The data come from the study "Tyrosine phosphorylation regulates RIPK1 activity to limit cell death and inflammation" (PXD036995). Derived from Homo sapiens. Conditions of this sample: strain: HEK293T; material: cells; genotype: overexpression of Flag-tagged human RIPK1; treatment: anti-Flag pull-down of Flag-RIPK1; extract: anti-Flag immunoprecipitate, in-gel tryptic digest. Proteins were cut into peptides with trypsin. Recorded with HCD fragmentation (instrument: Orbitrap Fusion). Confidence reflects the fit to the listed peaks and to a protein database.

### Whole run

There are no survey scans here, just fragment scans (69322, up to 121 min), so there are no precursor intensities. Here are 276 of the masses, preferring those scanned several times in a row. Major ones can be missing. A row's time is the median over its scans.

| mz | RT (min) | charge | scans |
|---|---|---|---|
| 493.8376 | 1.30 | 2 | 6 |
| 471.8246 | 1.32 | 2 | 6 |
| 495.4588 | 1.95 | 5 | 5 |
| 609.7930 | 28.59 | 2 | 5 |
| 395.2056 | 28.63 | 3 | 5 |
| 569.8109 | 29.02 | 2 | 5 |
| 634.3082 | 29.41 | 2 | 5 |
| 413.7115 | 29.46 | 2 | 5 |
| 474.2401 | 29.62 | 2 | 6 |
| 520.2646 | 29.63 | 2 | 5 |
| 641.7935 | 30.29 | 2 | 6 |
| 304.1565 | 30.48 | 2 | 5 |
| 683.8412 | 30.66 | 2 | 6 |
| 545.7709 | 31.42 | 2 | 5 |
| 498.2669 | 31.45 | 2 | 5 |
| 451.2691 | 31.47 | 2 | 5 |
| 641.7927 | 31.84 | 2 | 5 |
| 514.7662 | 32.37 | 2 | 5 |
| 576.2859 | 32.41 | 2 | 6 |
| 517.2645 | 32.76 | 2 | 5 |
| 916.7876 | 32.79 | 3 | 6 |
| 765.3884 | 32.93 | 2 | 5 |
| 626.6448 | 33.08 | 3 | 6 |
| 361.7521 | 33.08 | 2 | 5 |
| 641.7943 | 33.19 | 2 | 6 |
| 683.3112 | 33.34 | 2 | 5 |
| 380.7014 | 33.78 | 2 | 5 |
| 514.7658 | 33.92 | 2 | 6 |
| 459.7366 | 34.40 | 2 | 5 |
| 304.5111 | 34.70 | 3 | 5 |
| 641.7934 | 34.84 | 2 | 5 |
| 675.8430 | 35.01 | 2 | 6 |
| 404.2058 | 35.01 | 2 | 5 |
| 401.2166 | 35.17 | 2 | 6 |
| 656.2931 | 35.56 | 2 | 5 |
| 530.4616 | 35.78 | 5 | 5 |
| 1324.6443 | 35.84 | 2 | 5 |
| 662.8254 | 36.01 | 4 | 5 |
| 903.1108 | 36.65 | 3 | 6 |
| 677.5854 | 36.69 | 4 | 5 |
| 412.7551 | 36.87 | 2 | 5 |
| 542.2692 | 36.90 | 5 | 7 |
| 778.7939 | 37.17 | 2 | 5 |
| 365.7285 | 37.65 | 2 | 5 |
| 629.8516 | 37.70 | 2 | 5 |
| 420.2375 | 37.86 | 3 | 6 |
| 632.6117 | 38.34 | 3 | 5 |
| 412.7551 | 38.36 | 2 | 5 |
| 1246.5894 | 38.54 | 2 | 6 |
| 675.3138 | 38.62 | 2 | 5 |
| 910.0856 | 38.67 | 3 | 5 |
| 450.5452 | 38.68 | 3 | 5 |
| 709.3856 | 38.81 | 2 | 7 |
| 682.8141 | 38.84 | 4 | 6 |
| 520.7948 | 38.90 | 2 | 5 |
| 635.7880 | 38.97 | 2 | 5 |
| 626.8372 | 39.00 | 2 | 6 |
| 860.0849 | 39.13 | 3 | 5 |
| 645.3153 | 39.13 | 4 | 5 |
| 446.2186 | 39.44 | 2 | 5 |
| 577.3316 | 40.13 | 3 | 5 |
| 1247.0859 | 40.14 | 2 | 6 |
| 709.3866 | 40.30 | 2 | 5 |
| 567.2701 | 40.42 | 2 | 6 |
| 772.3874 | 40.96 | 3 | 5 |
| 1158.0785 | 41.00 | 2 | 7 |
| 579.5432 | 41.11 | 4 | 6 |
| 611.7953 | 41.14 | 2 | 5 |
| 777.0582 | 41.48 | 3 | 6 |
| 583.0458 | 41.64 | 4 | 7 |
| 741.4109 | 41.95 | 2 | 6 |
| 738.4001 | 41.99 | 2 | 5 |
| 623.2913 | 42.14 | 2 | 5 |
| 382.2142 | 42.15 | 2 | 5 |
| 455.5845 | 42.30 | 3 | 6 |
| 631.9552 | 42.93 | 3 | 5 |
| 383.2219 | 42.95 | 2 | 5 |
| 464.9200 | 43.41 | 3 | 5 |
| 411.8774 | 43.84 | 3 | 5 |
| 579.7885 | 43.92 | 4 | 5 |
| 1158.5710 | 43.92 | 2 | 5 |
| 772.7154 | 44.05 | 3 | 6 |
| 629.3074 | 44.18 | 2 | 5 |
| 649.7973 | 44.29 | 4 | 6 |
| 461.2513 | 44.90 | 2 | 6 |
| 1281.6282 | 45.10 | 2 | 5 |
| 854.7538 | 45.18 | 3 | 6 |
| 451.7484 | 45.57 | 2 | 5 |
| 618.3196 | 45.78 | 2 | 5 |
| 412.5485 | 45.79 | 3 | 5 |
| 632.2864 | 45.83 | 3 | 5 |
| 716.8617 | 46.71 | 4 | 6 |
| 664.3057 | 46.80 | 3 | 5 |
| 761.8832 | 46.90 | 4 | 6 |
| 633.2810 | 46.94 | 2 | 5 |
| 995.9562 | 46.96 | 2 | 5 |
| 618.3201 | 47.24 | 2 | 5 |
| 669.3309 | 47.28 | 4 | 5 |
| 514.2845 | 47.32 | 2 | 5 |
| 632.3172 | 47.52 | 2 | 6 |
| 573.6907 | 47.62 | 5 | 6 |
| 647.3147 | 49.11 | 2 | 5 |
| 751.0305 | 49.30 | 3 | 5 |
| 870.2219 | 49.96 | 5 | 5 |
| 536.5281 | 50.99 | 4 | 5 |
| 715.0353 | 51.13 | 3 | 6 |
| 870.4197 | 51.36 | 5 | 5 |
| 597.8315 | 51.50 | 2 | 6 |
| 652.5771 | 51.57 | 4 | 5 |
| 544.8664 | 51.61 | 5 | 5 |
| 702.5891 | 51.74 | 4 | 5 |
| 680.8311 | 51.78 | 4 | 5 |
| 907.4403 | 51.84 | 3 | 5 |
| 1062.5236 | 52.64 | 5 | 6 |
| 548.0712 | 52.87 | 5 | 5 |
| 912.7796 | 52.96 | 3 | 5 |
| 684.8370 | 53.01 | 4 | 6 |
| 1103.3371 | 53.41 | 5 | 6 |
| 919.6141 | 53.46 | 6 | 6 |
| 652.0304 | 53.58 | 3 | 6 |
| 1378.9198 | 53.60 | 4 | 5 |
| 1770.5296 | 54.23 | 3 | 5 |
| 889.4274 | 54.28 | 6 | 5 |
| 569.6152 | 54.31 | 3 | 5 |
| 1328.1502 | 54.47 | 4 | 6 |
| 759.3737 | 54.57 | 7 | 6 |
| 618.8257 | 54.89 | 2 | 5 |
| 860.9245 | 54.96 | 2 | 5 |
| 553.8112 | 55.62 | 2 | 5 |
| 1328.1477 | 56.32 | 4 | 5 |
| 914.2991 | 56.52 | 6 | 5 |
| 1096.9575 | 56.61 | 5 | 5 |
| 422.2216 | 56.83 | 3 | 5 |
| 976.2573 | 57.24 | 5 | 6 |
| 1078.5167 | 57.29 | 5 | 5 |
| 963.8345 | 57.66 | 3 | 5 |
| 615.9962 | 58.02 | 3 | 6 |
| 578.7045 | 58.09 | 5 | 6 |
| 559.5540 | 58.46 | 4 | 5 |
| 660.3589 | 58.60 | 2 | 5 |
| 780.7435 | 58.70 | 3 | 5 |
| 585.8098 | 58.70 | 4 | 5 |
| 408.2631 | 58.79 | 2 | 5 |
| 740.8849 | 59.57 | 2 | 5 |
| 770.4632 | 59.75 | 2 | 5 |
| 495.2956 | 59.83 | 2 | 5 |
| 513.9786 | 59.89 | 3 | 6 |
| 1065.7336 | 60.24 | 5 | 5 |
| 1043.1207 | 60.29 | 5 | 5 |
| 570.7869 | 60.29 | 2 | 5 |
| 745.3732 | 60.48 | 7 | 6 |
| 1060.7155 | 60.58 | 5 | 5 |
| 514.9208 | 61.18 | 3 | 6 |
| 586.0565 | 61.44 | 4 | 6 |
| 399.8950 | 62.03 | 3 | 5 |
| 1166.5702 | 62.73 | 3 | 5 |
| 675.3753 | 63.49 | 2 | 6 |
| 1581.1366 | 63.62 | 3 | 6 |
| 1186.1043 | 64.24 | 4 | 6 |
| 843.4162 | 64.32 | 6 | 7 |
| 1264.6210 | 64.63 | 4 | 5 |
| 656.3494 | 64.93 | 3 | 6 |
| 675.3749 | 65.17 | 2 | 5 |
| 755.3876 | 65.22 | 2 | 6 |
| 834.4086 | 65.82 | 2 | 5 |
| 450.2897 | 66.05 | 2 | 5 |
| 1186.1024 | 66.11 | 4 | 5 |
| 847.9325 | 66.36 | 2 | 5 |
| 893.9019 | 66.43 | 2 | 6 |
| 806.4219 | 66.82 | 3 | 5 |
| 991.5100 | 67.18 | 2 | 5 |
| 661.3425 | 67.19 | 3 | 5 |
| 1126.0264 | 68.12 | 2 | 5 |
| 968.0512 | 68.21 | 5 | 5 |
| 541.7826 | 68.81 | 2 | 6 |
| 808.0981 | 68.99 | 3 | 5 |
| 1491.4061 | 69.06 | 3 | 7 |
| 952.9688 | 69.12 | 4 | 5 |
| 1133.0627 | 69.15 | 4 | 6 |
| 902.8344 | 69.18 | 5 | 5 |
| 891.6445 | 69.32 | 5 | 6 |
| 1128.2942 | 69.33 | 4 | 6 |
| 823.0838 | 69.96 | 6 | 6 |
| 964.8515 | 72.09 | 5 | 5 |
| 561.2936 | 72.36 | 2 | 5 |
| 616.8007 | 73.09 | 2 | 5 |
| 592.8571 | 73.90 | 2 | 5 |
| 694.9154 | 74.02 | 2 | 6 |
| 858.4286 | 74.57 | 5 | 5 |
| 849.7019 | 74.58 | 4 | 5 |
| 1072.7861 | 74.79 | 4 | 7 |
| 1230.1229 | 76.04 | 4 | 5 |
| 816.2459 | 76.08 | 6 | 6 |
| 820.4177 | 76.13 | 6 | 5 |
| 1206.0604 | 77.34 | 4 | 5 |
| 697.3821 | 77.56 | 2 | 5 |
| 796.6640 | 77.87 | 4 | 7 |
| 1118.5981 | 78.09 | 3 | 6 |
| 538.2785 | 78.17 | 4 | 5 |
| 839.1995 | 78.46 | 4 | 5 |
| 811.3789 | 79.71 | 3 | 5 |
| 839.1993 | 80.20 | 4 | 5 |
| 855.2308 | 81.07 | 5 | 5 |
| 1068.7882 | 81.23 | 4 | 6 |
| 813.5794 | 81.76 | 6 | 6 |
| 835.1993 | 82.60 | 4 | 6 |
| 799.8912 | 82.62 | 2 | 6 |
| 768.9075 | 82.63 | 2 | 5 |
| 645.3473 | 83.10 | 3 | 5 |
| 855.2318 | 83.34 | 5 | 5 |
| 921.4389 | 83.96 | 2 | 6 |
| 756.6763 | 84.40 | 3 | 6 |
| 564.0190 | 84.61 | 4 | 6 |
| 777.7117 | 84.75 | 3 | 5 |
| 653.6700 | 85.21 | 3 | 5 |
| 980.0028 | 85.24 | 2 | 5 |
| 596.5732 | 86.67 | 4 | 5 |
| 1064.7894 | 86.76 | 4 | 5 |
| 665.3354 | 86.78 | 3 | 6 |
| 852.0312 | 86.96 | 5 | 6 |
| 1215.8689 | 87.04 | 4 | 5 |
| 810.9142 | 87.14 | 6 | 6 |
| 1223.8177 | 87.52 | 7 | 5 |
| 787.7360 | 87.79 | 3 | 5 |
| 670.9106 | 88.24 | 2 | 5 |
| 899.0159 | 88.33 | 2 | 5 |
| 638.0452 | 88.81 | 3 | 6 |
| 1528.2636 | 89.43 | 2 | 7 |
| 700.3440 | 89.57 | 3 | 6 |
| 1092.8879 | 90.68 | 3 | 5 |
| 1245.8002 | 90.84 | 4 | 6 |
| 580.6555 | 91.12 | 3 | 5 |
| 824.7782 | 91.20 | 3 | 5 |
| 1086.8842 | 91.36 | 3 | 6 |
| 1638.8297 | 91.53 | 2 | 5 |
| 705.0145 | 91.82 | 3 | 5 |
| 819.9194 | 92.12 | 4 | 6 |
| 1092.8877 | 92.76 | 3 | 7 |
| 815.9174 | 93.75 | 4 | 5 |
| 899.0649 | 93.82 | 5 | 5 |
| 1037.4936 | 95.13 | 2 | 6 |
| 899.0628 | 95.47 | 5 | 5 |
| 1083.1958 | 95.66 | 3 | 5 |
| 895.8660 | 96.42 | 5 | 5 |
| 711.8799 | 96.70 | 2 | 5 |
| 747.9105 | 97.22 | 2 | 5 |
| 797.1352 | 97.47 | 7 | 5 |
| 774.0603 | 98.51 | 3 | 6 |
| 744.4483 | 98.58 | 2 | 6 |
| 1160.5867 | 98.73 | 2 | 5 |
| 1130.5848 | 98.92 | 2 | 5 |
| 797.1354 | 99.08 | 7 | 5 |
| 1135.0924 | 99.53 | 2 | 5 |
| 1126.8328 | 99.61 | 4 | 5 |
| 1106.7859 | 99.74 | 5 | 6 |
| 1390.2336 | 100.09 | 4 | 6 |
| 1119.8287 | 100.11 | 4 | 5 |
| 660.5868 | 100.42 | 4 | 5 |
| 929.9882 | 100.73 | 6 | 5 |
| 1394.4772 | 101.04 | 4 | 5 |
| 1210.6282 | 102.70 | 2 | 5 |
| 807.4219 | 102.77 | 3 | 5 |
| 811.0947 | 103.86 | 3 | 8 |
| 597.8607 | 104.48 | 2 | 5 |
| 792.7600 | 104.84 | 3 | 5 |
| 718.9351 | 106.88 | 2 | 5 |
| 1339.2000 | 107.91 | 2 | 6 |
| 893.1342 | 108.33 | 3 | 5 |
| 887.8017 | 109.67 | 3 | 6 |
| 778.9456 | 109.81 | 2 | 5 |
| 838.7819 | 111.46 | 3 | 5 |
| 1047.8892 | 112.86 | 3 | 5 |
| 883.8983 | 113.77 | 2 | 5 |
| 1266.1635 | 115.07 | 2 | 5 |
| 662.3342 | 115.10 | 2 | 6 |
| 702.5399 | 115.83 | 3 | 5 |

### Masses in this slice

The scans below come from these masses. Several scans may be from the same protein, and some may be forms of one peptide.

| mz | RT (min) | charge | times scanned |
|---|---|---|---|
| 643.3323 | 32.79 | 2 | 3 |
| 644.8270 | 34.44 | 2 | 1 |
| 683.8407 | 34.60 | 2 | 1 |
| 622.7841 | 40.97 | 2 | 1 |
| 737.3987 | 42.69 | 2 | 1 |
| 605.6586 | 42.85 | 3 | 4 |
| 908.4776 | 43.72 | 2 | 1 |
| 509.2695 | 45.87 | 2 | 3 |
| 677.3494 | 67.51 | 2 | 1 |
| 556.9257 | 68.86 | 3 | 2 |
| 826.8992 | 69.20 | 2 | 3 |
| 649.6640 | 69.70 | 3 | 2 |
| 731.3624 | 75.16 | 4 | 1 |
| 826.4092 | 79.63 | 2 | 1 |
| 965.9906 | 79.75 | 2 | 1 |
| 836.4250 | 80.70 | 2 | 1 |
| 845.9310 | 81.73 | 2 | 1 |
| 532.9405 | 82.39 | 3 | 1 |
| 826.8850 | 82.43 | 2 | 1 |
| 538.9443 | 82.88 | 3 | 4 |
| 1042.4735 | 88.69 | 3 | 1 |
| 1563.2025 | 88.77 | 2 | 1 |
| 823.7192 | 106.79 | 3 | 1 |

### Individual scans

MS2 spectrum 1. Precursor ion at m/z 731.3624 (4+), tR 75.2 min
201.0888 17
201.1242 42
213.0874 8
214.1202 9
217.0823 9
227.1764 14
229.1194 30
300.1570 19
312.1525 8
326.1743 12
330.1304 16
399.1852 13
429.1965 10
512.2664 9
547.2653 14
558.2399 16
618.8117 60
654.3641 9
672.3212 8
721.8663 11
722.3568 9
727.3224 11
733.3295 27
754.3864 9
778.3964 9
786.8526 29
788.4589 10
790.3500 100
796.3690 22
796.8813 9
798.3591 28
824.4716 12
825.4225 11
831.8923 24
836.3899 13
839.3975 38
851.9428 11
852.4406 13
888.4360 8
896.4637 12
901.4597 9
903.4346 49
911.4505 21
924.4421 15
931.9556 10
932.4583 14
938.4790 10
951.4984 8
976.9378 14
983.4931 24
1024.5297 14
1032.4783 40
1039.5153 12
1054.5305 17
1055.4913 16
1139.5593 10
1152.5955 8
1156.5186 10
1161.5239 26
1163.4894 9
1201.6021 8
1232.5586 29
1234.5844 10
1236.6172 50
Proposed sequence: M[Oxidation]KETAHSVLGSDANDVVITVPFDFGEK
Conf.: 90%
Protein: Heat shock 70 kDa protein 14 (HSPA14, Q0VDF9)
Labelled peaks: 839.3975 is y7, 786.8526 is b15^2, 836.3899 is b16^2, 1039.5153 is y9, 1139.5593 is b11-18, 1152.5955 is y10, 672.3212 is b13^2

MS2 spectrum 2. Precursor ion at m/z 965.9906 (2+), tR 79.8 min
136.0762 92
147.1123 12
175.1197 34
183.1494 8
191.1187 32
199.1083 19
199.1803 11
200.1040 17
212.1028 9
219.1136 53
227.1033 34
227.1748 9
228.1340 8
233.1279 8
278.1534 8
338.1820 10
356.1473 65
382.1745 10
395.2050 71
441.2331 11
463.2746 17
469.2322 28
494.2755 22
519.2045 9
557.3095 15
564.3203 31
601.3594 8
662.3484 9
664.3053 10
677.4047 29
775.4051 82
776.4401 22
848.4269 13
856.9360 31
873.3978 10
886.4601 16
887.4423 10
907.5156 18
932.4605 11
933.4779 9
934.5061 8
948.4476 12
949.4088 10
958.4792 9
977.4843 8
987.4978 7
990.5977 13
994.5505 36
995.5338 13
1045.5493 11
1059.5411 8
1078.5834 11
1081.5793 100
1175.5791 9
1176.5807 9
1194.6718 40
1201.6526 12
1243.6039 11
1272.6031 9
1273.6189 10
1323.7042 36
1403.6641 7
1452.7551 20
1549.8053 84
Proposed sequence: AFYPEEISSMVLTK[Carbamidomethyl]MK
Conf.: 90%
Protein: Heat shock 70 kDa protein 1A (HSPA1A, P0DMV8)
Labelled peaks: 1081.5793 is y9, 136.0762 is Y immonium, 1549.8053 is y13, 775.4051 is y13^2, 356.1473 is int. PEE, 219.1136 is b2, 1194.6718 is y10, 1323.7042 is y11, 994.5505 is y8, 227.1033 is int. PE, 191.1187 is a2, 564.3203 is y4, 856.9360 is y14^2, 677.4047 is y5, 469.2322 is int. PEEI, 1452.7551 is y12, 199.1083 is int. PE-28, 907.5156 is y7, 463.2746 is y3, 848.4269 is y14-17^2, 147.1123 is y1, 382.1745 is b3, 662.3484 is y11^2, 278.1534 is y2

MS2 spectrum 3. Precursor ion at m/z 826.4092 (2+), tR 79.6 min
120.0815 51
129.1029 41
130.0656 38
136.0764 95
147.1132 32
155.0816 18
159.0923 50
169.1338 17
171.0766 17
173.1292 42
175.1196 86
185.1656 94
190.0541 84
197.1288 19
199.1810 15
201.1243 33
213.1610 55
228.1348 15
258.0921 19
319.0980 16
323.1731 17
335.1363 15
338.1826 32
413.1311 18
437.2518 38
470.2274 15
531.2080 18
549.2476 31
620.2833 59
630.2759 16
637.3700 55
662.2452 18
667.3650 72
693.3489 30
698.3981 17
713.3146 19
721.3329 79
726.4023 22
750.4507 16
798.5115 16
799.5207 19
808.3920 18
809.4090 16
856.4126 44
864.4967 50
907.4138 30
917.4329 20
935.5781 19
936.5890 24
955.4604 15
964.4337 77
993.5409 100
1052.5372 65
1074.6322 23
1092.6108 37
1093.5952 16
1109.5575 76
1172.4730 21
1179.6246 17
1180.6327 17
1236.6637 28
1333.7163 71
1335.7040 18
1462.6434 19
Proposed sequence: [Acetyl]-M[Oxidation]EPGSVENLSIVYR
Conf.: 99%
Protein: RNA pseudouridylate synthase domain-containing protein 1 (RPUSD1, Q9UJJ7)
Labelled peaks: 993.5409 is y8, 136.0764 is Y immonium, 175.1196 is y1, 190.0541 is b1, 667.3650 is y12^2, 1333.7163 is y12, 637.3700 is y5, 864.4967 is y7, 437.2518 is y3, 1092.6108 is y9, 338.1826 is y2, 1236.6637 is y11, 319.0980 is b2, 750.4507 is y6, 470.2274 is int. PGSVE

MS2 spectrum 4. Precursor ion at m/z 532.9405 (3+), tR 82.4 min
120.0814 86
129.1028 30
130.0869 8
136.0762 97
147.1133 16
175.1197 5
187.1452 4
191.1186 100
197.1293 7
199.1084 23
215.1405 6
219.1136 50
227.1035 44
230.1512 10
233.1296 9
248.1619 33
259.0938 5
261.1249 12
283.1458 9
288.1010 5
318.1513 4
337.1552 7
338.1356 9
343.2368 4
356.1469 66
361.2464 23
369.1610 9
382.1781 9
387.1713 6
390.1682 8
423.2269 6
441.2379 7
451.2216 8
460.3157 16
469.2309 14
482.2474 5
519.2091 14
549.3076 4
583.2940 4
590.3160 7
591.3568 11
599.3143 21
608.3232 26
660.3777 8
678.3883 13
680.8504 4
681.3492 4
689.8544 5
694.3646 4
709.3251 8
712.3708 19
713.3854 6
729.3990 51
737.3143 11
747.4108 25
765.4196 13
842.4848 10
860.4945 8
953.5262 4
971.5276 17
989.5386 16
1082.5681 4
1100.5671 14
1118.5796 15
Against scan 2, the neutral mass is about 334.17 Da lighter. The peaks in common include that scan's b2, b3 and y1. Moved by the same mass, divided by the ion's charge: that scan's y9 to 747.4108 (y7 here), y10 to 860.4945 (y8 here), y11 to 989.5386 (y9 here), y12 to 1118.5796 (y10 here), y13^2 to 608.3232 (y11^2 here).
Proposed sequence: AFYPEEIS[Dehydrated]SMVLTK
Conf.: 80%
Could also be: another sequence or form (prob. 20%)
Protein: Heat shock 70 kDa protein 1A (HSPA1A, P0DMV8) (or a close relative), if the peptide is right
Labelled peaks: 191.1186 is a2, 136.0762 is Y immonium, 120.0814 is F immonium, 356.1469 is int. PEE, 729.3990 is y7-18, 219.1136 is b2, 227.1035 is int. PE, 248.1619 is y2, 129.1028 is y1-18, 608.3232 is y11^2, 747.4108 is y7, 361.2464 is y3, 199.1084 is int. PE-28, 599.3143 is y11-18^2, 971.5276 is y9-18, 989.5386 is y9, 460.3157 is y4, 147.1133 is y1, 1118.5796 is y10, 1100.5671 is y10-18, 469.2309 is int. PEEI, 519.2091 is int. YPEE, 678.3883 is y6, 261.1249 is int. YP, 737.3143 is b6, 591.3568 is y5, 842.4848 is y8-18, 230.1512 is y2-18, 382.1781 is b3, 233.1296 is int. YP-28, 338.1356 is int. PEE-18, 390.1682 is int. YPE, 660.3777 is y6-18, 860.4945 is y8, 709.3251 is a6, 130.0869 is y1-17, 197.1293 is int. LT-18, 215.1405 is int. LT, 387.1713 is int. S[Dehydrated]SMV, 689.8544 is y12^2, 288.1010 is int. S[Dehydrated]SM, 259.0938 is int. EE, 343.2368 is y3-18, 681.3492 is y12-18^2+i, 680.8504 is y12-18^2, 187.1452 is int. LT-28, 318.1513 is int. SMV

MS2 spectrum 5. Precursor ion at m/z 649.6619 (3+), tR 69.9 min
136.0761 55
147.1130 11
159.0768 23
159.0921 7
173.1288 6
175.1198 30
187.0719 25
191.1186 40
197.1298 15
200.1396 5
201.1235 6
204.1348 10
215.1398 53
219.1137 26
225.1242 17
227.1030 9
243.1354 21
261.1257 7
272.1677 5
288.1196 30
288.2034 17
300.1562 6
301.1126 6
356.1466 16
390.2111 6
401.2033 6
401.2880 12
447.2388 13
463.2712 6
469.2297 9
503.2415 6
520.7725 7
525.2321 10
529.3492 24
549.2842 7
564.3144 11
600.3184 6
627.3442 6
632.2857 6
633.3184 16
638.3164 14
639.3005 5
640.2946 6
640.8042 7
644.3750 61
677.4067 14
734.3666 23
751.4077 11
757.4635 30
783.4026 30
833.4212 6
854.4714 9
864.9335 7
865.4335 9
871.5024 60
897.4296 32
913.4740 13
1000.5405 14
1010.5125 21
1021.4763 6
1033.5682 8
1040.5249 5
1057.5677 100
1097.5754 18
Proposed sequence: AFYPEEISSM[Oxidation]VLTK[Carbamidomethyl]MK
Conf.: 30%
Could also be: AFYPEEISSM[Oxidation]VLTKMK[Carbamidomethyl] (prob. 10%); another sequence or form (prob. 60%)
Protein: Heat shock 70 kDa protein 1A (HSPA1A, P0DMV8), if the peptide is right
Labelled peaks (first sequence): 136.0761 is Y immonium, 191.1186 is a2, 783.4026 is y13^2, 219.1137 is b2, 1097.5754 is y9, 356.1466 is int. PEE, 677.4067 is y5, 564.3144 is y4, 147.1130 is y1, 751.4077 is y13-64^2, 469.2297 is int. PEEI, 865.4335 is y14^2+i, 1033.5682 is y9-64, 261.1257 is y2-17, 864.9335 is y14^2, 549.2842 is y9^2, 463.2712 is y3

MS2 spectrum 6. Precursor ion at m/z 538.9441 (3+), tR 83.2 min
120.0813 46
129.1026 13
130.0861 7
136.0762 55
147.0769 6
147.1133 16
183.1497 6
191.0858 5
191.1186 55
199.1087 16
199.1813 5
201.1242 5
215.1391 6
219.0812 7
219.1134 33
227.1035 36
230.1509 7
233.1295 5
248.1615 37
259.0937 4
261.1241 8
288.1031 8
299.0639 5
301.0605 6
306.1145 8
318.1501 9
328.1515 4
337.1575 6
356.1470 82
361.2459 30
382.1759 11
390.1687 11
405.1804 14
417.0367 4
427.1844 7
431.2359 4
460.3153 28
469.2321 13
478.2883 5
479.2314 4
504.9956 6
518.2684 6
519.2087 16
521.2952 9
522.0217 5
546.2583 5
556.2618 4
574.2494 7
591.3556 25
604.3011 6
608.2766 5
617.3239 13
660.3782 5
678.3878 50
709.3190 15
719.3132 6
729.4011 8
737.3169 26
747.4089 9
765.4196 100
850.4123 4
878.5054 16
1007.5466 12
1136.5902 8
Against scan 2, this peptide measures about 316.16 Da lighter. Recurring here: scan 2's b2, b3 and y1. Moved by the same mass: that scan's y4 to 248.1615 (y2 here), y5 to 361.2459 (y3 here), y7 to 591.3556 (y5 here), y8 to 678.3878 (y6 here), y9 to 765.4196 (y7 here).
Proposed sequence: AFYPEEISSMVLTK
Conf.: 99%
Protein: Heat shock 70 kDa protein 1A (HSPA1A, P0DMV8) (or a close relative)
Labelled peaks: 765.4196 is y7, 356.1470 is int. PEE, 136.0762 is Y immonium, 191.1186 is a2, 678.3878 is y6, 120.0813 is F immonium, 248.1615 is y2, 227.1035 is int. PE, 219.1134 is b2, 361.2459 is y3, 460.3153 is y4, 737.3169 is b6, 591.3556 is y5, 519.2087 is int. YPEE, 199.1087 is int. PE-28, 878.5054 is y8, 147.1133 is y1, 709.3190 is a6, 405.1804 is int. SSMV, 129.1026 is y1-18, 617.3239 is y11^2, 469.2321 is int. PEEI, 1007.5466 is y9, 382.1759 is b3, 390.1687 is int. YPE, 318.1501 is int. SMV, 747.4089 is y7-18, 306.1145 is int. SSM, 288.1031 is int. SSM-18, 1136.5902 is y10, 261.1241 is int. YP, 130.0861 is y1-17, 219.0812 is int. SM, 230.1509 is y2-18, 719.3132 is b6-18, 215.1391 is int. LT, 191.0858 is int. SM-28, 608.2766 is b5, 660.3782 is y6-18, 201.1242 is int. IS, 233.1295 is int. YP-28, 259.0937 is int. EE, 556.2618 is int. PEEIS, 479.2314 is b4, 431.2359 is int. SMVL

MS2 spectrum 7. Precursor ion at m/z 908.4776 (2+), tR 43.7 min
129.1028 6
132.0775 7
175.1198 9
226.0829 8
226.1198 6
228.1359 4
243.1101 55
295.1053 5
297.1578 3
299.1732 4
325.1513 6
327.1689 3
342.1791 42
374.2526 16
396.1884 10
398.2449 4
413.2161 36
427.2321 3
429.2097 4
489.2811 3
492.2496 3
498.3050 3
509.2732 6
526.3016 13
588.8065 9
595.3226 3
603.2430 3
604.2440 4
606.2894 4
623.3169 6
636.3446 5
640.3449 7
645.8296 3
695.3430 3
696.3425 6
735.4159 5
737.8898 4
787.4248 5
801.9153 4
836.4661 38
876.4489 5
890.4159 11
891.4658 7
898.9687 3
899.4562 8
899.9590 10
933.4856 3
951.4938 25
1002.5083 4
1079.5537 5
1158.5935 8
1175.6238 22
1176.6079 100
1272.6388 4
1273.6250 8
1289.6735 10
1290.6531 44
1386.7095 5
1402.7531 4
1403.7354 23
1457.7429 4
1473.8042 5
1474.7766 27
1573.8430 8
Proposed sequence: NQVALNPQN[Deamidated]TVFDAKR
Conf.: 99%
Protein: Heat shock 70 kDa protein 1A (HSPA1A, P0DMV8)
Labelled peaks: 1176.6079 is y10, 243.1101 is b2, 1290.6531 is y11, 342.1791 is b3, 836.4661 is y7, 413.2161 is b4, 1474.7766 is y13, 951.4938 is y8, 1403.7354 is y12, 374.2526 is y3, 526.3016 is b5, 899.9590 is p-17^2, 396.1884 is b4-17, 175.1198 is y1, 588.8065 is y10^2, 226.0829 is b2-17, 1273.6250 is y11-17, 1158.5935 is y10-18, 1573.8430 is y14, 640.3449 is b6, 509.2732 is b5-17, 623.3169 is b6-17, 325.1513 is b3-17, 226.1198 is int. PQ, 636.3446 is y5, 1079.5537 is y9, 787.4248 is y14^2, 1386.7095 is y12-17, 735.4159 is y6, 1457.7429 is y13-17, 398.2449 is int. VALN, 228.1359 is int. QV, 299.1732 is int. QVA, 1272.6388 is y11-18, 737.8898 is y13^2, 498.3050 is a5, 645.8296 is y11^2, 489.2811 is y4, 933.4856 is y8-18

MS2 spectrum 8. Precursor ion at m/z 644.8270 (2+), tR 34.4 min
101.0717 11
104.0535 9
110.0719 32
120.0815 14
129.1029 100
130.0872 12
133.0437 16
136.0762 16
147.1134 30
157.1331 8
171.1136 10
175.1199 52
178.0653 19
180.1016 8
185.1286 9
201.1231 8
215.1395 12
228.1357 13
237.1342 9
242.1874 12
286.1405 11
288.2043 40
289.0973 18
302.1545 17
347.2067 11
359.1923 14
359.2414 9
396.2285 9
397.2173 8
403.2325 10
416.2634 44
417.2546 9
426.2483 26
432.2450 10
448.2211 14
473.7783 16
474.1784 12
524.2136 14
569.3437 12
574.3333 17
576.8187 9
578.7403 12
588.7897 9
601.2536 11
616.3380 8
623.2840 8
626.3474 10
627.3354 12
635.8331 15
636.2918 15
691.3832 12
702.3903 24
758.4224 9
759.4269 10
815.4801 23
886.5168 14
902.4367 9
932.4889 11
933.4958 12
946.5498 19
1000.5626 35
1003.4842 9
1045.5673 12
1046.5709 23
Proposed sequence: C[Carbamidomethyl]QNALQQVTAR
Conf.: 99%
Protein: Glutamine--fructose-6-phosphate aminotransferase [isomerizing] 2 (GFPT2, O94808)
Labelled peaks: 175.1199 is y1, 1000.5626 is y9, 702.3903 is y6, 815.4801 is y7, 289.0973 is b2, 574.3333 is y5, 133.0437 is a1, 635.8331 is p-18^2, 886.5168 is y8, 474.1784 is b4, 347.2067 is y3, 101.0717 is Q immonium

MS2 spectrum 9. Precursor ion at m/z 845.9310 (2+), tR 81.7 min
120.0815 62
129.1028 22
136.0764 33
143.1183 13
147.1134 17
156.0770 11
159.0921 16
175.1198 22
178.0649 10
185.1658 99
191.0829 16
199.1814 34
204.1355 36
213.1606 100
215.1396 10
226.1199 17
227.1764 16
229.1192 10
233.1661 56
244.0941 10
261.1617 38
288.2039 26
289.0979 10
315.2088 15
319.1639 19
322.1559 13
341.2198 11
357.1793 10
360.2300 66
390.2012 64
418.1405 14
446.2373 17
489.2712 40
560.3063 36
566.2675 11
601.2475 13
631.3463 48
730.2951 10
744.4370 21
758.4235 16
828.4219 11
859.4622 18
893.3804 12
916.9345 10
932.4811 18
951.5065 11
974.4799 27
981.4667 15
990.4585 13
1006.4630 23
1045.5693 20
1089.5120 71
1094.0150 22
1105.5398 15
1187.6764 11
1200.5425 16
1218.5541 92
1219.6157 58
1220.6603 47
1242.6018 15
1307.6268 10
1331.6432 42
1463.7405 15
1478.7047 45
Proposed sequence: VIFLEDDDIAAVADGK
Conf.: 99%
Protein: Glutamine--fructose-6-phosphate aminotransferase [isomerizing] 2 (GFPT2, O94808)
Labelled peaks: 213.1606 is b2, 185.1658 is a2, 1218.5541 is y12, 1089.5120 is y11, 360.2300 is b3, 390.2012 is y4, 120.0815 is F immonium, 233.1661 is int. IF-28, 631.3463 is y7, 1478.7047 is y14, 1331.6432 is y13, 489.2712 is y5, 261.1617 is int. IF, 560.3063 is y6, 204.1355 is y2, 974.4799 is y10, 129.1028 is y1-18, 744.4370 is y8, 319.1639 is y3, 859.4622 is y9, 147.1134 is y1, 1200.5425 is y12-18, 357.1793 is int. AVAD, 244.0941 is int. ADG, 229.1192 is int. DI

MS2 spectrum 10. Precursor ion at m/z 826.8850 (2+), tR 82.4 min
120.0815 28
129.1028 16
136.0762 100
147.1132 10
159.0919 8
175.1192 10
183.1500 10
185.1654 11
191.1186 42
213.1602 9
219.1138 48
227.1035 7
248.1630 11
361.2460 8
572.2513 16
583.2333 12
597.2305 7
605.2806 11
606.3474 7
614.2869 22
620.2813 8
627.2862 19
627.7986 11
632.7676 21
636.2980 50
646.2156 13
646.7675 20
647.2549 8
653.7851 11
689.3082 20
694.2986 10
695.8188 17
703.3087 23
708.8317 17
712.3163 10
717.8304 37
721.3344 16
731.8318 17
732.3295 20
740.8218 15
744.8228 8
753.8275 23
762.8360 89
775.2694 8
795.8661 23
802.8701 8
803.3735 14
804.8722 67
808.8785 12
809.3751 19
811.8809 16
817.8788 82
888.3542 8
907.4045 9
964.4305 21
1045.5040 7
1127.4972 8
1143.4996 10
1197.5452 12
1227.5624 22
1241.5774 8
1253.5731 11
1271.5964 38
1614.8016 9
Relative to scan 6, this peptide measures about 37.94 Da heavier. Recurring here: that scan's b2, y1, y2 and y3. Shifted by that mass, divided by the ion's charge: scan 6's b6 to 775.2694, y9 to 1045.5040, y11^2 to 636.2980.
Proposed sequence: AFYPEEISSMVLTK plus a calcium ion in place of two protons (+37.947 Da), site not determined
Conf.: 90%
Protein: Heat shock 70 kDa protein 1A (HSPA1A, P0DMV8) (or a close relative)
Labelled peaks: 136.0762 is Y immonium, 817.8788 is p-18^2, 636.2980 is y11^2, 219.1138 is b2, 191.1186 is a2, 1271.5964 is y11, 717.8304 is y12^2, 120.0815 is F immonium, 627.2862 is y11-18^2, 708.8317 is y12-18^2, 129.1028 is y1-18, 248.1630 is y2, 1253.5731 is y11-18, 627.7986 is y11-17^2, 185.1654 is int. VL-28, 147.1132 is y1, 213.1602 is int. VL, 775.2694 is b6, 888.3542 is b7, 361.2460 is y3, 1045.5040 is y9, 227.1035 is int. PE

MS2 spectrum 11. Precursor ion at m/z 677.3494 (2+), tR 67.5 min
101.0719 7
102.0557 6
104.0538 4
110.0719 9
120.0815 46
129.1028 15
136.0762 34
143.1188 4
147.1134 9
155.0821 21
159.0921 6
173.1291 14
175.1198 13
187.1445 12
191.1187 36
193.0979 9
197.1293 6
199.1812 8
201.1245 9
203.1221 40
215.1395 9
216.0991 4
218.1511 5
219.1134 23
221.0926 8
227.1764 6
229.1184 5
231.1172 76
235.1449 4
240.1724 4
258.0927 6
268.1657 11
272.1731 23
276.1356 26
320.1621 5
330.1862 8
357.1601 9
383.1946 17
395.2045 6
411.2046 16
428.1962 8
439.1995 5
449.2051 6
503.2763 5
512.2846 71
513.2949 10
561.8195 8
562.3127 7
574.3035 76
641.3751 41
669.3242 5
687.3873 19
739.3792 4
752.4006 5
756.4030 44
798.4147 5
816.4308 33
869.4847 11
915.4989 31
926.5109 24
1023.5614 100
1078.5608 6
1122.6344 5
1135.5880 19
Proposed sequence: AFGYVEIPC[Carbamidomethyl]VAK
Conf.: 99%
Protein: Phosphopantothenoylcysteine decarboxylase (PPCDC, Q96CD2)
Labelled peaks: 574.3035 is y5, 120.0815 is F immonium, 191.1187 is a2, 136.0762 is Y immonium, 816.4308 is y7, 915.4989 is y8, 276.1356 is b3, 219.1134 is b2, 1135.5880 is y10, 687.3873 is y6, 411.2046 is a4, 129.1028 is y1-18, 357.1601 is int. PC[Carbamidomethyl]V, 201.1245 is y2-17, 147.1134 is y1, 428.1962 is int. PC[Carbamidomethyl]VA, 449.2051 is int. GYVE, 102.0557 is E immonium, 1078.5608 is y9, 798.4147 is y7-18, 439.1995 is b4, 320.1621 is int. GYV, 218.1511 is y2
Likely co-fragmented peptide: MVVPGLDGAQIPR [z=2] - 175.1198 is y1, 231.1172 is b2, 272.1731 is y2, 330.1862 is b3, 641.3751 is y6, 756.4030 is y7, 869.4847 is y8, 926.5109 is y9, 1023.5614 is y10, 1122.6344 is y11

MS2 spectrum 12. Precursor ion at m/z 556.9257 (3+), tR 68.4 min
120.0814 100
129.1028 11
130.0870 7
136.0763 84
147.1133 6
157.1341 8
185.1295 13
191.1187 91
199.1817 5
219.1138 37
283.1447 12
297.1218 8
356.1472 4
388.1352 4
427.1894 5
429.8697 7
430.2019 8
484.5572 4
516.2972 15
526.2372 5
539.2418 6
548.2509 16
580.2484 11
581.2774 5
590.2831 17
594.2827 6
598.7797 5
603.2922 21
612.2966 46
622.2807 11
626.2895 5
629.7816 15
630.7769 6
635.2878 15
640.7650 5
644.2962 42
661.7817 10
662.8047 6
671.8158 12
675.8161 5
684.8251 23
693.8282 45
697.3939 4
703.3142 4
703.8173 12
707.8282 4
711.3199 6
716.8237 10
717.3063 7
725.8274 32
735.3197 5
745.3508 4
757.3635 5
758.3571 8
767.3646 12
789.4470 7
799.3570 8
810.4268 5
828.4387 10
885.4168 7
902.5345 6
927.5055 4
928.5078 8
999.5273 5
Proposed sequence: no peptide assigned

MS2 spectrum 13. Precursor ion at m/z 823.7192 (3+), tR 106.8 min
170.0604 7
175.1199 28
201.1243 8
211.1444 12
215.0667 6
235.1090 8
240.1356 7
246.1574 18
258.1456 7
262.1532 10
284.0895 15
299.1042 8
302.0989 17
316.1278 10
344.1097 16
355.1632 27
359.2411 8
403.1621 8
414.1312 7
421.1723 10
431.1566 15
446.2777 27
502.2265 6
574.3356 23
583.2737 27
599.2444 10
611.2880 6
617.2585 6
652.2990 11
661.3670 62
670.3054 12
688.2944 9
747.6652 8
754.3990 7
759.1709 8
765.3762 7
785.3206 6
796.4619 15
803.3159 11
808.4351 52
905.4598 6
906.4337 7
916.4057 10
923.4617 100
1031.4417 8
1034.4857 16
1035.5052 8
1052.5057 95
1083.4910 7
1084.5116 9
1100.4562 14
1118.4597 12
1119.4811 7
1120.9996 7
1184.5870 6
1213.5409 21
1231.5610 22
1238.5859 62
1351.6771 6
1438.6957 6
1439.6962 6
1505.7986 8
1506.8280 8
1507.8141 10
Proposed sequence: EGDFPAADLDSLWEDFSQSLAR
Conf.: 99%
Protein: Probable tRNA (uracil-O(2)-)-methyltransferase (TRMT44, Q8IYL2)
Labelled peaks: 923.4617 is y8, 1052.5057 is y9, 1238.5859 is y10, 661.3670 is y6, 808.4351 is y7, 175.1199 is y1, 355.1632 is int. PAAD, 446.2777 is y4, 583.2737 is int. PAADLD, 574.3356 is y5, 1231.5610 is b12, 1213.5409 is b12-18, 246.1574 is y2, 302.0989 is b3, 1034.4857 is y9-18, 284.0895 is b3-18, 431.1566 is b4-18, 1100.4562 is b11-18, 1118.4597 is b11, 803.3159 is b8, 599.2444 is b6-18, 916.4057 is b9, 688.2944 is b7, 1084.5116 is y19^2, 235.1090 is int. FS, 1031.4417 is b10, 201.1243 is int. SL, 359.2411 is y3, 240.1356 is int. PAA, 906.4337 is y8-17, 611.2880 is y10-17^2, 1351.6771 is y11, 617.2585 is b6, 905.4598 is y8-18, 785.3206 is b8-18, 1439.6962 is y12+i, 1438.6957 is y12

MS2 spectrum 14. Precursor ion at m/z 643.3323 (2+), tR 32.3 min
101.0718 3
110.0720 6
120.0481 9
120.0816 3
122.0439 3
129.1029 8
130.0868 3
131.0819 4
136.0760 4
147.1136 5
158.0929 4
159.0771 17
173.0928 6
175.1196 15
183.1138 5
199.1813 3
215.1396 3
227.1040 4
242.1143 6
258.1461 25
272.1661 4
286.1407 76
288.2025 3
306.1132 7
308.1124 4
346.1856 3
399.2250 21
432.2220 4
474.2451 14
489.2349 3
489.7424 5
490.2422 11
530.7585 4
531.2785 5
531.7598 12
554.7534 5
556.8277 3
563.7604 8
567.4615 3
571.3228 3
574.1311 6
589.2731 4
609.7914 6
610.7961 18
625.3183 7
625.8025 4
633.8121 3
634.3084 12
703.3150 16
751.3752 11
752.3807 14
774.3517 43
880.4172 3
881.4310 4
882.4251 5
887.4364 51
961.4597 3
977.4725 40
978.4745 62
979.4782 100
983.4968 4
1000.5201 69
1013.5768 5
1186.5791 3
Proposed sequence: VE[Carbamidomethyl]IIANDQGNR
Conf.: 40%
Could also be: VE[Carbamidomethyl]ILANDQGNR (prob. 40%); another sequence or form (prob. 20%)
Protein: Heat shock 70 kDa protein 1A (HSPA1A, P0DMV8) (or a close relative)
Labelled peaks (first sequence): 286.1407 is b2, 1000.5201 is y9, 887.4364 is y8, 774.3517 is y7, 258.1461 is a2, 399.2250 is b3, 703.3150 is y6, 175.1196 is y1, 474.2451 is y4, 158.0929 is y1-17, 589.2731 is y5, 983.4968 is y9-17, 1186.5791 is y10, 346.1856 is y3, 101.0718 is Q immonium

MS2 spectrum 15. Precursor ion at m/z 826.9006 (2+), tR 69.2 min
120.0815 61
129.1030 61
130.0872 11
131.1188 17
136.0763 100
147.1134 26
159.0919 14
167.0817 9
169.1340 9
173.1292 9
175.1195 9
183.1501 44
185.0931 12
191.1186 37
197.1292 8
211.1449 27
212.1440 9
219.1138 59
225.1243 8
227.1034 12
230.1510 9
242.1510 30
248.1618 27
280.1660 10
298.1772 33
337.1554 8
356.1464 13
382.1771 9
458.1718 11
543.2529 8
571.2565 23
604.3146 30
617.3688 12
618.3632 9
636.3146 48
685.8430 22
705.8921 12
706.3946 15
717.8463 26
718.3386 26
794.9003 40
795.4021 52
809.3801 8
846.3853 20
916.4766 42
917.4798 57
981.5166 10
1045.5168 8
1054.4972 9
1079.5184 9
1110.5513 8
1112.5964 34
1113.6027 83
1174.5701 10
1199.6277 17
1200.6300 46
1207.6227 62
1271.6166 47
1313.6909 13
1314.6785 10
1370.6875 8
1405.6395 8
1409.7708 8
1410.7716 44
Proposed sequence: AFYPEEISSM[Oxidation]VLTK and a sodium ion in place of a proton (+21.982 Da), position not fixed by the fragments
Conf.: 40%
Could also be: another sequence or form (prob. 60%)
Protein: Heat shock 70 kDa protein 1A (HSPA1A, P0DMV8) (or a close relative), if the peptide is right
Labelled peaks: 136.0763 is Y immonium, 1207.6227 is y11-64, 120.0815 is F immonium, 129.1030 is y1-18, 219.1138 is b2, 795.4021 is p-64^2+i, 636.3146 is y11^2, 1271.6166 is y11, 794.9003 is p-64^2, 191.1186 is a2, 604.3146 is y11-64^2, 248.1618 is y2, 147.1134 is y1, 717.8463 is y12^2, 685.8430 is y12-64^2, 130.0872 is y1-17, 1174.5701 is y10, 230.1510 is y2-18, 382.1771 is b3, 1370.6875 is y12-64, 1045.5168 is y9, 1405.6395 is b12

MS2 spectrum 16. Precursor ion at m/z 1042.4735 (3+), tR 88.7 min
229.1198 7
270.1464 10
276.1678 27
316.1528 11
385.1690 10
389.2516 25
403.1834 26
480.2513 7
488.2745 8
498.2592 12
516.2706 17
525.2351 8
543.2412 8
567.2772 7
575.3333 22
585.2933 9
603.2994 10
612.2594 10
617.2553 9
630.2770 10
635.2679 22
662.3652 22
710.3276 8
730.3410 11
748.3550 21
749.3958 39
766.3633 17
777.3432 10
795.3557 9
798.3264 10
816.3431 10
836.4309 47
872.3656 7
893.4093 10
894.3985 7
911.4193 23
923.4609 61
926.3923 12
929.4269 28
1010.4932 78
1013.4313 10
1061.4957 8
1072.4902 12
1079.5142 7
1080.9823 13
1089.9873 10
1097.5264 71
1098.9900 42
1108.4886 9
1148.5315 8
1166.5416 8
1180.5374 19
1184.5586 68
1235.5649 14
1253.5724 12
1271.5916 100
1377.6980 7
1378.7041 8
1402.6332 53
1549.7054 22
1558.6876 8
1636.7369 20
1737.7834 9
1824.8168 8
Proposed sequence: SSLDLSYYPTSSSTSFMSSSSSSSSWLTR
Conf.: 99%
Protein: Emerin (EMD, P50402)
Labelled peaks: 1271.5916 is y12, 1010.4932 is y9, 1097.5264 is y10, 1184.5586 is y11, 923.4609 is y8, 1402.6332 is y13, 836.4309 is y7, 1098.9900 is y21^2, 749.3958 is y6, 929.4269 is b8, 276.1678 is y2, 403.1834 is b4, 389.2516 is y3, 911.4193 is b8-18, 1549.7054 is y14, 662.3652 is y5, 575.3333 is y4, 748.3550 is b7-18, 1636.7369 is y15, 1180.5374 is y22^2, 516.2706 is b5, 766.3633 is b7, 498.2592 is b5-18, 1253.5724 is y12-18, 316.1528 is int. SLD, 270.1464 is b3-18, 1089.9873 is y21-18^2, 385.1690 is b4-18, 603.2994 is b6, 1737.7834 is y16, 585.2933 is b6-18, 1824.8168 is y17, 525.2351 is int. YYPT, 488.2745 is a5, 1166.5416 is y11-18, 1558.6876 is b15-18, 229.1198 is int. LD, 1079.5142 is y10-18

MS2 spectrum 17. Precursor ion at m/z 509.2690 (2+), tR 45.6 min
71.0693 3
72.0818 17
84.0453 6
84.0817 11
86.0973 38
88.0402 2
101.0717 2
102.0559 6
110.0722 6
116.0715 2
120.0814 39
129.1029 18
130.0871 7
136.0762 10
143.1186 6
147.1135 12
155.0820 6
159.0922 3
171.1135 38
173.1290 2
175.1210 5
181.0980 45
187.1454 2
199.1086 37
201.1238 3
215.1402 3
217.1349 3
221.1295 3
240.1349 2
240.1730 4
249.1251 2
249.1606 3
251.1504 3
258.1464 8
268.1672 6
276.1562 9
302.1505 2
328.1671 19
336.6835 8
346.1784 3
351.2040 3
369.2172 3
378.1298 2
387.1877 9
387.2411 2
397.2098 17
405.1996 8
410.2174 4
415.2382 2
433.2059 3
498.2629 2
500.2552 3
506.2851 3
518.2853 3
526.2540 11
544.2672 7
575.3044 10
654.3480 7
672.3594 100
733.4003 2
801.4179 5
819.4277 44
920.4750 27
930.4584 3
Proposed sequence: PTFPGIEEK
Conf.: 90%
Protein: Receptor-interacting serine/threonine-protein kinase 1 (RIPK1, Q13546)
Labelled peaks: 672.3594 is y6, 181.0980 is b2-18, 819.4277 is y7, 120.0814 is F immonium, 171.1135 is a2, 86.0973 is L/I immonium, 199.1086 is b2, 920.4750 is y8, 328.1671 is b3-18, 129.1029 is y1-18, 397.2098 is int. PGIE, 147.1135 is y1, 526.2540 is int. PGIEE, 84.0817 is K-17 immonium, 575.3044 is y5, 276.1562 is y2, 387.1877 is y3-18, 258.1464 is y2-18, 405.1996 is y3, 336.6835 is y6^2, 130.0871 is y1-17, 654.3480 is y6-18, 268.1672 is int. PGI, 155.0820 is int. PG, 102.0559 is E immonium, 84.0453 is E-18 immonium, 801.4179 is y7-18, 410.2174 is y7^2, 518.2853 is y4, 221.1295 is int. TF-28, 500.2552 is b5, 346.1784 is b3, 415.2382 is int. FPGI, 302.1505 is int. FPG, 249.1251 is int. TF

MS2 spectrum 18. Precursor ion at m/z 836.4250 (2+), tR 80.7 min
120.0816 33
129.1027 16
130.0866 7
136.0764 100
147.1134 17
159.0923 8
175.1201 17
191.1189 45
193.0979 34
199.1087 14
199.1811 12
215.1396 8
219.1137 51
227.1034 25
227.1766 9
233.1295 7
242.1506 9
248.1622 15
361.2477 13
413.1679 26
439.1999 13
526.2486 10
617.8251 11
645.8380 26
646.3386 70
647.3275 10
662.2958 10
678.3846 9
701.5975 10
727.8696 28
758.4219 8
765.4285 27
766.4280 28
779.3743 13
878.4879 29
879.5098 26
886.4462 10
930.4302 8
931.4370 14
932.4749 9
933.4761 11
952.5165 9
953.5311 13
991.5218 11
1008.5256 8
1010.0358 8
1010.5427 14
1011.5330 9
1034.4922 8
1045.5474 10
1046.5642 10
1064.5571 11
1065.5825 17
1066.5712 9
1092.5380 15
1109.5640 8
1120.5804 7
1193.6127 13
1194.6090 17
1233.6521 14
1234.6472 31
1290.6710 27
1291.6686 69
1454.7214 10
Compared with scan 6, the neutral mass is about 57.02 Da heavier. Shared peaks include that scan's b2, y1, y2, y3, y6, y7 and y8. Shifted by that mass, divided by the ion's charge: that scan's y9 to 1064.5571, y10 to 1193.6127, y11^2 to 645.8380.
Proposed sequence: AFYPEE[Carbamidomethyl]ISSMVLTK
Conf.: 70%
Could also be: another sequence or form (prob. 30%)
Protein: Heat shock 70 kDa protein 1A (HSPA1A, P0DMV8) (or a close relative), if the peptide is right
Labelled peaks: 136.0764 is Y immonium, 219.1137 is b2, 191.1189 is a2, 120.0816 is F immonium, 878.4879 is y8, 765.4285 is y7, 1290.6710 is y11, 413.1679 is int. PEE[Carbamidomethyl], 645.8380 is y11^2, 1194.6090 is y10+i, 147.1134 is y1, 129.1027 is y1-18, 248.1622 is y2, 1193.6127 is y10, 361.2477 is y3, 1064.5571 is y9, 1046.5642 is y9-18, 678.3846 is y6, 130.0866 is y1-17

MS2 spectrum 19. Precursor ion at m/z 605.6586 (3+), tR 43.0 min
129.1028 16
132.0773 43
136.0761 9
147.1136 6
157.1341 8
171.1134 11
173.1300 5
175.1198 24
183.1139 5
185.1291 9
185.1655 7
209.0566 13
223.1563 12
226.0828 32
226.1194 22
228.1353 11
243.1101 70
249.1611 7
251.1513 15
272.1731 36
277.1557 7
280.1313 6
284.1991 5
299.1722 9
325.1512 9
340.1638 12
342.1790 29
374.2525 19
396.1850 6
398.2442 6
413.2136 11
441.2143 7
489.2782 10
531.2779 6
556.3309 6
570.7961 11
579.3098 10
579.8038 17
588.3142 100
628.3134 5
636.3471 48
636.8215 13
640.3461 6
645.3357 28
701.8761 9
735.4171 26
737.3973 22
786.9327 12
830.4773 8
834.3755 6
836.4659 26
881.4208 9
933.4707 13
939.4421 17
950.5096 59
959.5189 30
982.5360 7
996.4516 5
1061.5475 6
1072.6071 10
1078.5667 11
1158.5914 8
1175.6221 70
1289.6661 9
Compared with scan 7, this peptide measures about 0.99 Da lighter. The peaks in common include scan 7's b4, b6, y1, y3, y4, y5, y6 and y7. Shifted by that mass, divided by the ion's charge: scan 7's y8 to 950.5096, y9 to 1078.5667, y10 to 1175.6221, y10^2 to 588.3142, y11 to 1289.6661.
Proposed sequence: NQVALNPQNTVFDAKR
Conf.: 99%
Protein: Heat shock 70 kDa protein 1A (HSPA1A, P0DMV8)
Labelled peaks: 588.3142 is y10^2, 1175.6221 is y10, 243.1101 is b2, 950.5096 is y8, 636.3471 is y5, 226.0828 is b2-17, 342.1790 is b3, 645.3357 is y11^2, 735.4171 is y6, 836.4659 is y7, 175.1198 is y1, 226.1194 is int. PQ, 737.3973 is b7, 374.2525 is y3, 579.8038 is y10-17^2, 636.8215 is y11-17^2, 786.9327 is y14^2, 340.1638 is int. NPQ, 413.2136 is b4, 171.1134 is int. VA, 228.1353 is int. QV, 1078.5667 is y9, 579.3098 is y10-18^2, 489.2782 is y4, 185.1291 is int. AL, 701.8761 is y12^2, 325.1512 is b3-17, 1289.6661 is y11, 299.1722 is int. QVA, 1158.5914 is y10-17, 157.1341 is int. AL-28, 441.2143 is int. PQNT, 531.2779 is y9-17^2, 398.2442 is int. VALN, 640.3461 is b6, 1061.5475 is y9-17, 396.1850 is b4-17, 284.1991 is int. VAL

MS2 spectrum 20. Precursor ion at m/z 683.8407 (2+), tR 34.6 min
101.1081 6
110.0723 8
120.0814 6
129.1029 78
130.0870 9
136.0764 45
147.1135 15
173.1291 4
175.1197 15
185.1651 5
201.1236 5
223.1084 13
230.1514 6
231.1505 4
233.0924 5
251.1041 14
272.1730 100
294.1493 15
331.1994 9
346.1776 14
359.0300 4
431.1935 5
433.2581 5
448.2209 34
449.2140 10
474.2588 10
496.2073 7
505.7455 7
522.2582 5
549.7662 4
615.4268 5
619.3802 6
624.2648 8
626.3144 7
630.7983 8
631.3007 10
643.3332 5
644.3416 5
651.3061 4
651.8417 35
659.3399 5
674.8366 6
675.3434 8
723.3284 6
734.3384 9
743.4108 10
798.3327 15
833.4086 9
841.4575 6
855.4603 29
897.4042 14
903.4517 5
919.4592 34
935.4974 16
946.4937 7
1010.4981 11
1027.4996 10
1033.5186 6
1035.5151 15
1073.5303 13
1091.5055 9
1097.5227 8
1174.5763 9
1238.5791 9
Proposed sequence: KFGDPVVQSDM[Oxidation]K
Conf.: 99%
Protein: Heat shock 70 kDa protein 1A (HSPA1A, P0DMV8)
Labelled peaks: 129.1029 is y1-18, 651.8417 is p-64^2, 448.2209 is b4, 919.4592 is y8, 855.4603 is y8-64, 294.1493 is y2, 147.1135 is y1, 1073.5303 is b10, 743.4108 is b7, 130.0870 is y1-17, 1174.5763 is y11-64, 1238.5791 is y11, 1091.5055 is y10, 675.3434 is p-18^2+i, 624.2648 is y5, 626.3144 is int. PVVQSD, 496.2073 is y4, 674.8366 is p-18^2, 101.1081 is a1, 120.0814 is F immonium, 230.1514 is y2-64, 644.3416 is b6, 431.1935 is b4-17, 659.3399 is y6-64

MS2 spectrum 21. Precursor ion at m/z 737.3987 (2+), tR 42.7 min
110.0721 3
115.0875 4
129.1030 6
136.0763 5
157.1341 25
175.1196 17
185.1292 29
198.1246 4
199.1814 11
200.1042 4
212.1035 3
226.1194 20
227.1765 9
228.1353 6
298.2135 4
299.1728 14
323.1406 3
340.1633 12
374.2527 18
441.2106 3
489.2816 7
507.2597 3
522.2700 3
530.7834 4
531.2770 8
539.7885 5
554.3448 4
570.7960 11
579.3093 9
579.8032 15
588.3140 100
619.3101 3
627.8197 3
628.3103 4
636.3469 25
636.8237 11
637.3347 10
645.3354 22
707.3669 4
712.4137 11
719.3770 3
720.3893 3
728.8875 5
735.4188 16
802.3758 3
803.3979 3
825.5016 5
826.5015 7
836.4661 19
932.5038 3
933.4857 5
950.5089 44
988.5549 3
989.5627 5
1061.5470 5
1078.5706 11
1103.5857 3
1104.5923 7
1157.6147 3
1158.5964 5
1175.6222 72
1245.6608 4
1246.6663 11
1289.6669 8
Relative to scan 19, the neutral mass is about 341.17 Da lighter. The peaks in common include that scan's y6, y7, y8, y9, y10, y10^2, y11 and y11^2. Shifted by that mass: scan 19's b6 to 299.1728 (b3 here).
Proposed sequence: ALNPQNTVFDAKR
Conf.: 99%
Protein: Heat shock 70 kDa protein 1A (HSPA1A, P0DMV8)
Labelled peaks: 588.3140 is y10^2, 1175.6222 is y10, 950.5089 is y8, 185.1292 is b2, 157.1341 is a2, 636.3469 is y5, 645.3354 is y11^2, 226.1194 is int. PQ, 836.4661 is y7, 374.2527 is y3, 175.1196 is y1, 735.4188 is y6, 579.8032 is y10-17^2, 299.1728 is b3, 340.1633 is int. NPQ, 1078.5706 is y9, 636.8237 is y11-17^2, 579.3093 is y10-18^2, 1289.6669 is y11, 531.2770 is y9-17^2, 489.2816 is y4, 228.1353 is int. LN, 1158.5964 is y10-17, 728.8875 is p-17^2, 1061.5470 is y9-17, 539.7885 is y9^2, 933.4857 is y8-17, 198.1246 is int. PQ-28, 530.7834 is y9-18^2, 441.2106 is int. PQNT, 212.1035 is int. NP, 1157.6147 is y10-18, 932.5038 is y8-18, 507.2597 is b5-17

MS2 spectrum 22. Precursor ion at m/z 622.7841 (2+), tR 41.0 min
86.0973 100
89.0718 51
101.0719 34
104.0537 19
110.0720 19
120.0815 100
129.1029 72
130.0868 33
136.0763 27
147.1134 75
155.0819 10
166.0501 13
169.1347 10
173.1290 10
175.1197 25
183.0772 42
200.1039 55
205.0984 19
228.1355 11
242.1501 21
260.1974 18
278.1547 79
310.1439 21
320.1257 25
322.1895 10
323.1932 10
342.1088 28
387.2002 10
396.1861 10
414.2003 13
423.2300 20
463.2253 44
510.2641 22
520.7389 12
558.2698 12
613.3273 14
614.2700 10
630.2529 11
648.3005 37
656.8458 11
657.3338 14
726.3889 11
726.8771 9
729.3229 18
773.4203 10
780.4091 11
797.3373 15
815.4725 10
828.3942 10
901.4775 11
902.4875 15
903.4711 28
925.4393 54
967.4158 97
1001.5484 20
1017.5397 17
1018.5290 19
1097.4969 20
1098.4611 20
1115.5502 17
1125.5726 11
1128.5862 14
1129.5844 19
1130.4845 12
Proposed sequence: FGDPVVQSDMK with a sodium ion in place of a proton (+21.982 Da) (unlocalised)
Conf.: 90%
Protein: Heat shock 70 kDa protein 1A (HSPA1A, P0DMV8)
Labelled peaks: 120.0815 is F immonium, 967.4158 is b9, 278.1547 is y2, 147.1134 is y1, 129.1029 is y1-18, 925.4393 is y8, 463.2253 is y8^2, 648.3005 is int. PVVQSD[Cation:Na], 101.0719 is Q immonium, 130.0868 is y1-17, 320.1257 is b3, 1097.4969 is y10, 1098.4611 is b10, 104.0537 is M immonium, 205.0984 is b2, 729.3229 is y6, 520.7389 is y9^2, 630.2529 is y5, 828.3942 is y7, 614.2700 is p-17^2

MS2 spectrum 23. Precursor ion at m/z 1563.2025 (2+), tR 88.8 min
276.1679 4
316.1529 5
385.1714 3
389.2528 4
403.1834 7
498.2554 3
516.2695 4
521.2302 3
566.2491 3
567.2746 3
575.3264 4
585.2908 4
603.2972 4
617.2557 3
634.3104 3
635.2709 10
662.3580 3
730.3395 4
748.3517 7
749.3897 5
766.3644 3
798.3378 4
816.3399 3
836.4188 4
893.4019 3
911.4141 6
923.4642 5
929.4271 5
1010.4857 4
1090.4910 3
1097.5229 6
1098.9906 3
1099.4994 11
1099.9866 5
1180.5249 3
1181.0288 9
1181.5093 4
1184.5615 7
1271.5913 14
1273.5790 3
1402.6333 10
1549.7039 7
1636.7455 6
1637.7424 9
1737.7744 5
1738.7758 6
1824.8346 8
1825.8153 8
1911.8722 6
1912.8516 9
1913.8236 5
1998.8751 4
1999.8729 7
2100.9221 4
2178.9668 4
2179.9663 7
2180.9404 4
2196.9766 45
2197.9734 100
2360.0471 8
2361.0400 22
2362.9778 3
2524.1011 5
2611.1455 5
The same neutral mass as scan 16, in a different charge state and at about the same time. Recurring here: scan 16's y12, y13, y14, y15, y16, y17, y21^2 and y22^2.
Proposed sequence: SSLDLSYYPTSSSTSFMSSSSSSSSWLTR
Conf.: 99%
Protein: Emerin (EMD, P50402)
Labelled peaks: 2197.9734 is y21+i, 2196.9766 is y21, 2361.0400 is y22+i, 1271.5913 is y12, 1402.6333 is y13, 1637.7424 is y15+i, 2360.0471 is y22, 1824.8346 is y17, 1184.5615 is y11, 2179.9663 is y21-17, 1999.8729 is y19+i, 403.1834 is b4, 1549.7039 is y14, 748.3517 is b7-18, 1097.5229 is y10, 1738.7758 is y16+i, 911.4141 is b8-18, 1636.7455 is y15, 1911.8722 is y18, 749.3897 is y6, 929.4271 is b8, 1737.7744 is y16, 923.4642 is y8, 316.1529 is int. SLD, 1998.8751 is y19, 276.1679 is y2, 585.2908 is b6-18, 389.2528 is y3, 1010.4857 is y9, 516.2695 is b5, 836.4188 is y7, 2178.9668 is y21-18, 603.2972 is b6, 575.3264 is y4, 766.3644 is b7, 498.2554 is b5-18, 1098.9906 is y21^2, 662.3580 is y5, 385.1714 is b4-18, 1180.5249 is y22^2, 1090.4910 is y21-17^2

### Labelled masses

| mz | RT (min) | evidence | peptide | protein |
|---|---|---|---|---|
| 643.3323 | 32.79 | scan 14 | VE[Carbamidomethyl]IIANDQGNR (I or L uncertain) | HSPA1A (or a close relative) |
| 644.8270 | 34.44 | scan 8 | C[Carbamidomethyl]QNALQQVTAR | GFPT2 |
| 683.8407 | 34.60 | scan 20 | KFGDPVVQSDM[Oxidation]K | HSPA1A |
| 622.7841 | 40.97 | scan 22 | FGDPVVQSDMK plus a sodium ion in place of a proton (+21.982 Da), site not determined | HSPA1A |
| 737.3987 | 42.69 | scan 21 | ALNPQNTVFDAKR | HSPA1A |
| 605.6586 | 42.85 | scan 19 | NQVALNPQNTVFDAKR | HSPA1A |
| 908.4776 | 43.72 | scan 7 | NQVALNPQN[Deamidated]TVFDAKR | HSPA1A |
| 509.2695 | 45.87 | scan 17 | PTFPGIEEK | RIPK1 |
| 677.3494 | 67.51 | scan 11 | AFGYVEIPC[Carbamidomethyl]VAK | PPCDC |
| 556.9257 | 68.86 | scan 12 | unassigned | - |
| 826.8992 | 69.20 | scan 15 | AFYPEEISSM[Oxidation]VLTK, carrying a sodium ion in place of a proton (+21.982 Da) at an undetermined site (only a guess) | HSPA1A (or a close relative), if the peptide is right |
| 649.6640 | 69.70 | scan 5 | AFYPEEISSM[Oxidation]VLTK[Carbamidomethyl]MK (only a guess) | HSPA1A, if the peptide is right |
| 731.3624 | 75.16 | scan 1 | M[Oxidation]KETAHSVLGSDANDVVITVPFDFGEK | HSPA14 |
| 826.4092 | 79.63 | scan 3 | [Acetyl]-M[Oxidation]EPGSVENLSIVYR | RPUSD1 |
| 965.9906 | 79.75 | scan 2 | AFYPEEISSMVLTK[Carbamidomethyl]MK | HSPA1A |
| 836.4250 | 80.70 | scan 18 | AFYPEE[Carbamidomethyl]ISSMVLTK (uncertain) | HSPA1A (or a close relative), if the peptide is right |
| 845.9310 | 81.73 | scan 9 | VIFLEDDDIAAVADGK | GFPT2 |
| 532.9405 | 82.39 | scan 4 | AFYPEEIS[Dehydrated]SMVLTK (uncertain) | HSPA1A (or a close relative), if the peptide is right |
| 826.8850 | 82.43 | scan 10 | AFYPEEISSMVLTK plus a calcium ion in place of two protons (+37.947 Da), site not determined | HSPA1A (or a close relative) |
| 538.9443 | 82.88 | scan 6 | AFYPEEISSMVLTK | HSPA1A (or a close relative) |
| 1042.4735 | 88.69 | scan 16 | SSLDLSYYPTSSSTSFMSSSSSSSSWLTR | EMD |
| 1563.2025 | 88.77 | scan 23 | SSLDLSYYPTSSSTSFMSSSSSSSSWLTR | EMD |
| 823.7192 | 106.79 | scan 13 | EGDFPAADLDSLWEDFSQSLAR | TRMT44 |

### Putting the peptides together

- Scans 2, 6, 7, 10, 14, 19, 20, 21 and 22: 7 peptides of Heat shock 70 kDa protein 1A (HSPA1A, P0DMV8). These scans cover residues 26-36, 57-72, 77-88 and 113-128 of its 641 residues. 2 of the peptides could also come from a close relative. Scans 4, 5, 15 and 18 may belong here too.
- Scans 8 and 9: 2 peptides of Glutamine--fructose-6-phosphate aminotransferase [isomerizing] 2 (GFPT2, O94808). These scans cover residues 274-289 and 603-613 of its 682 residues.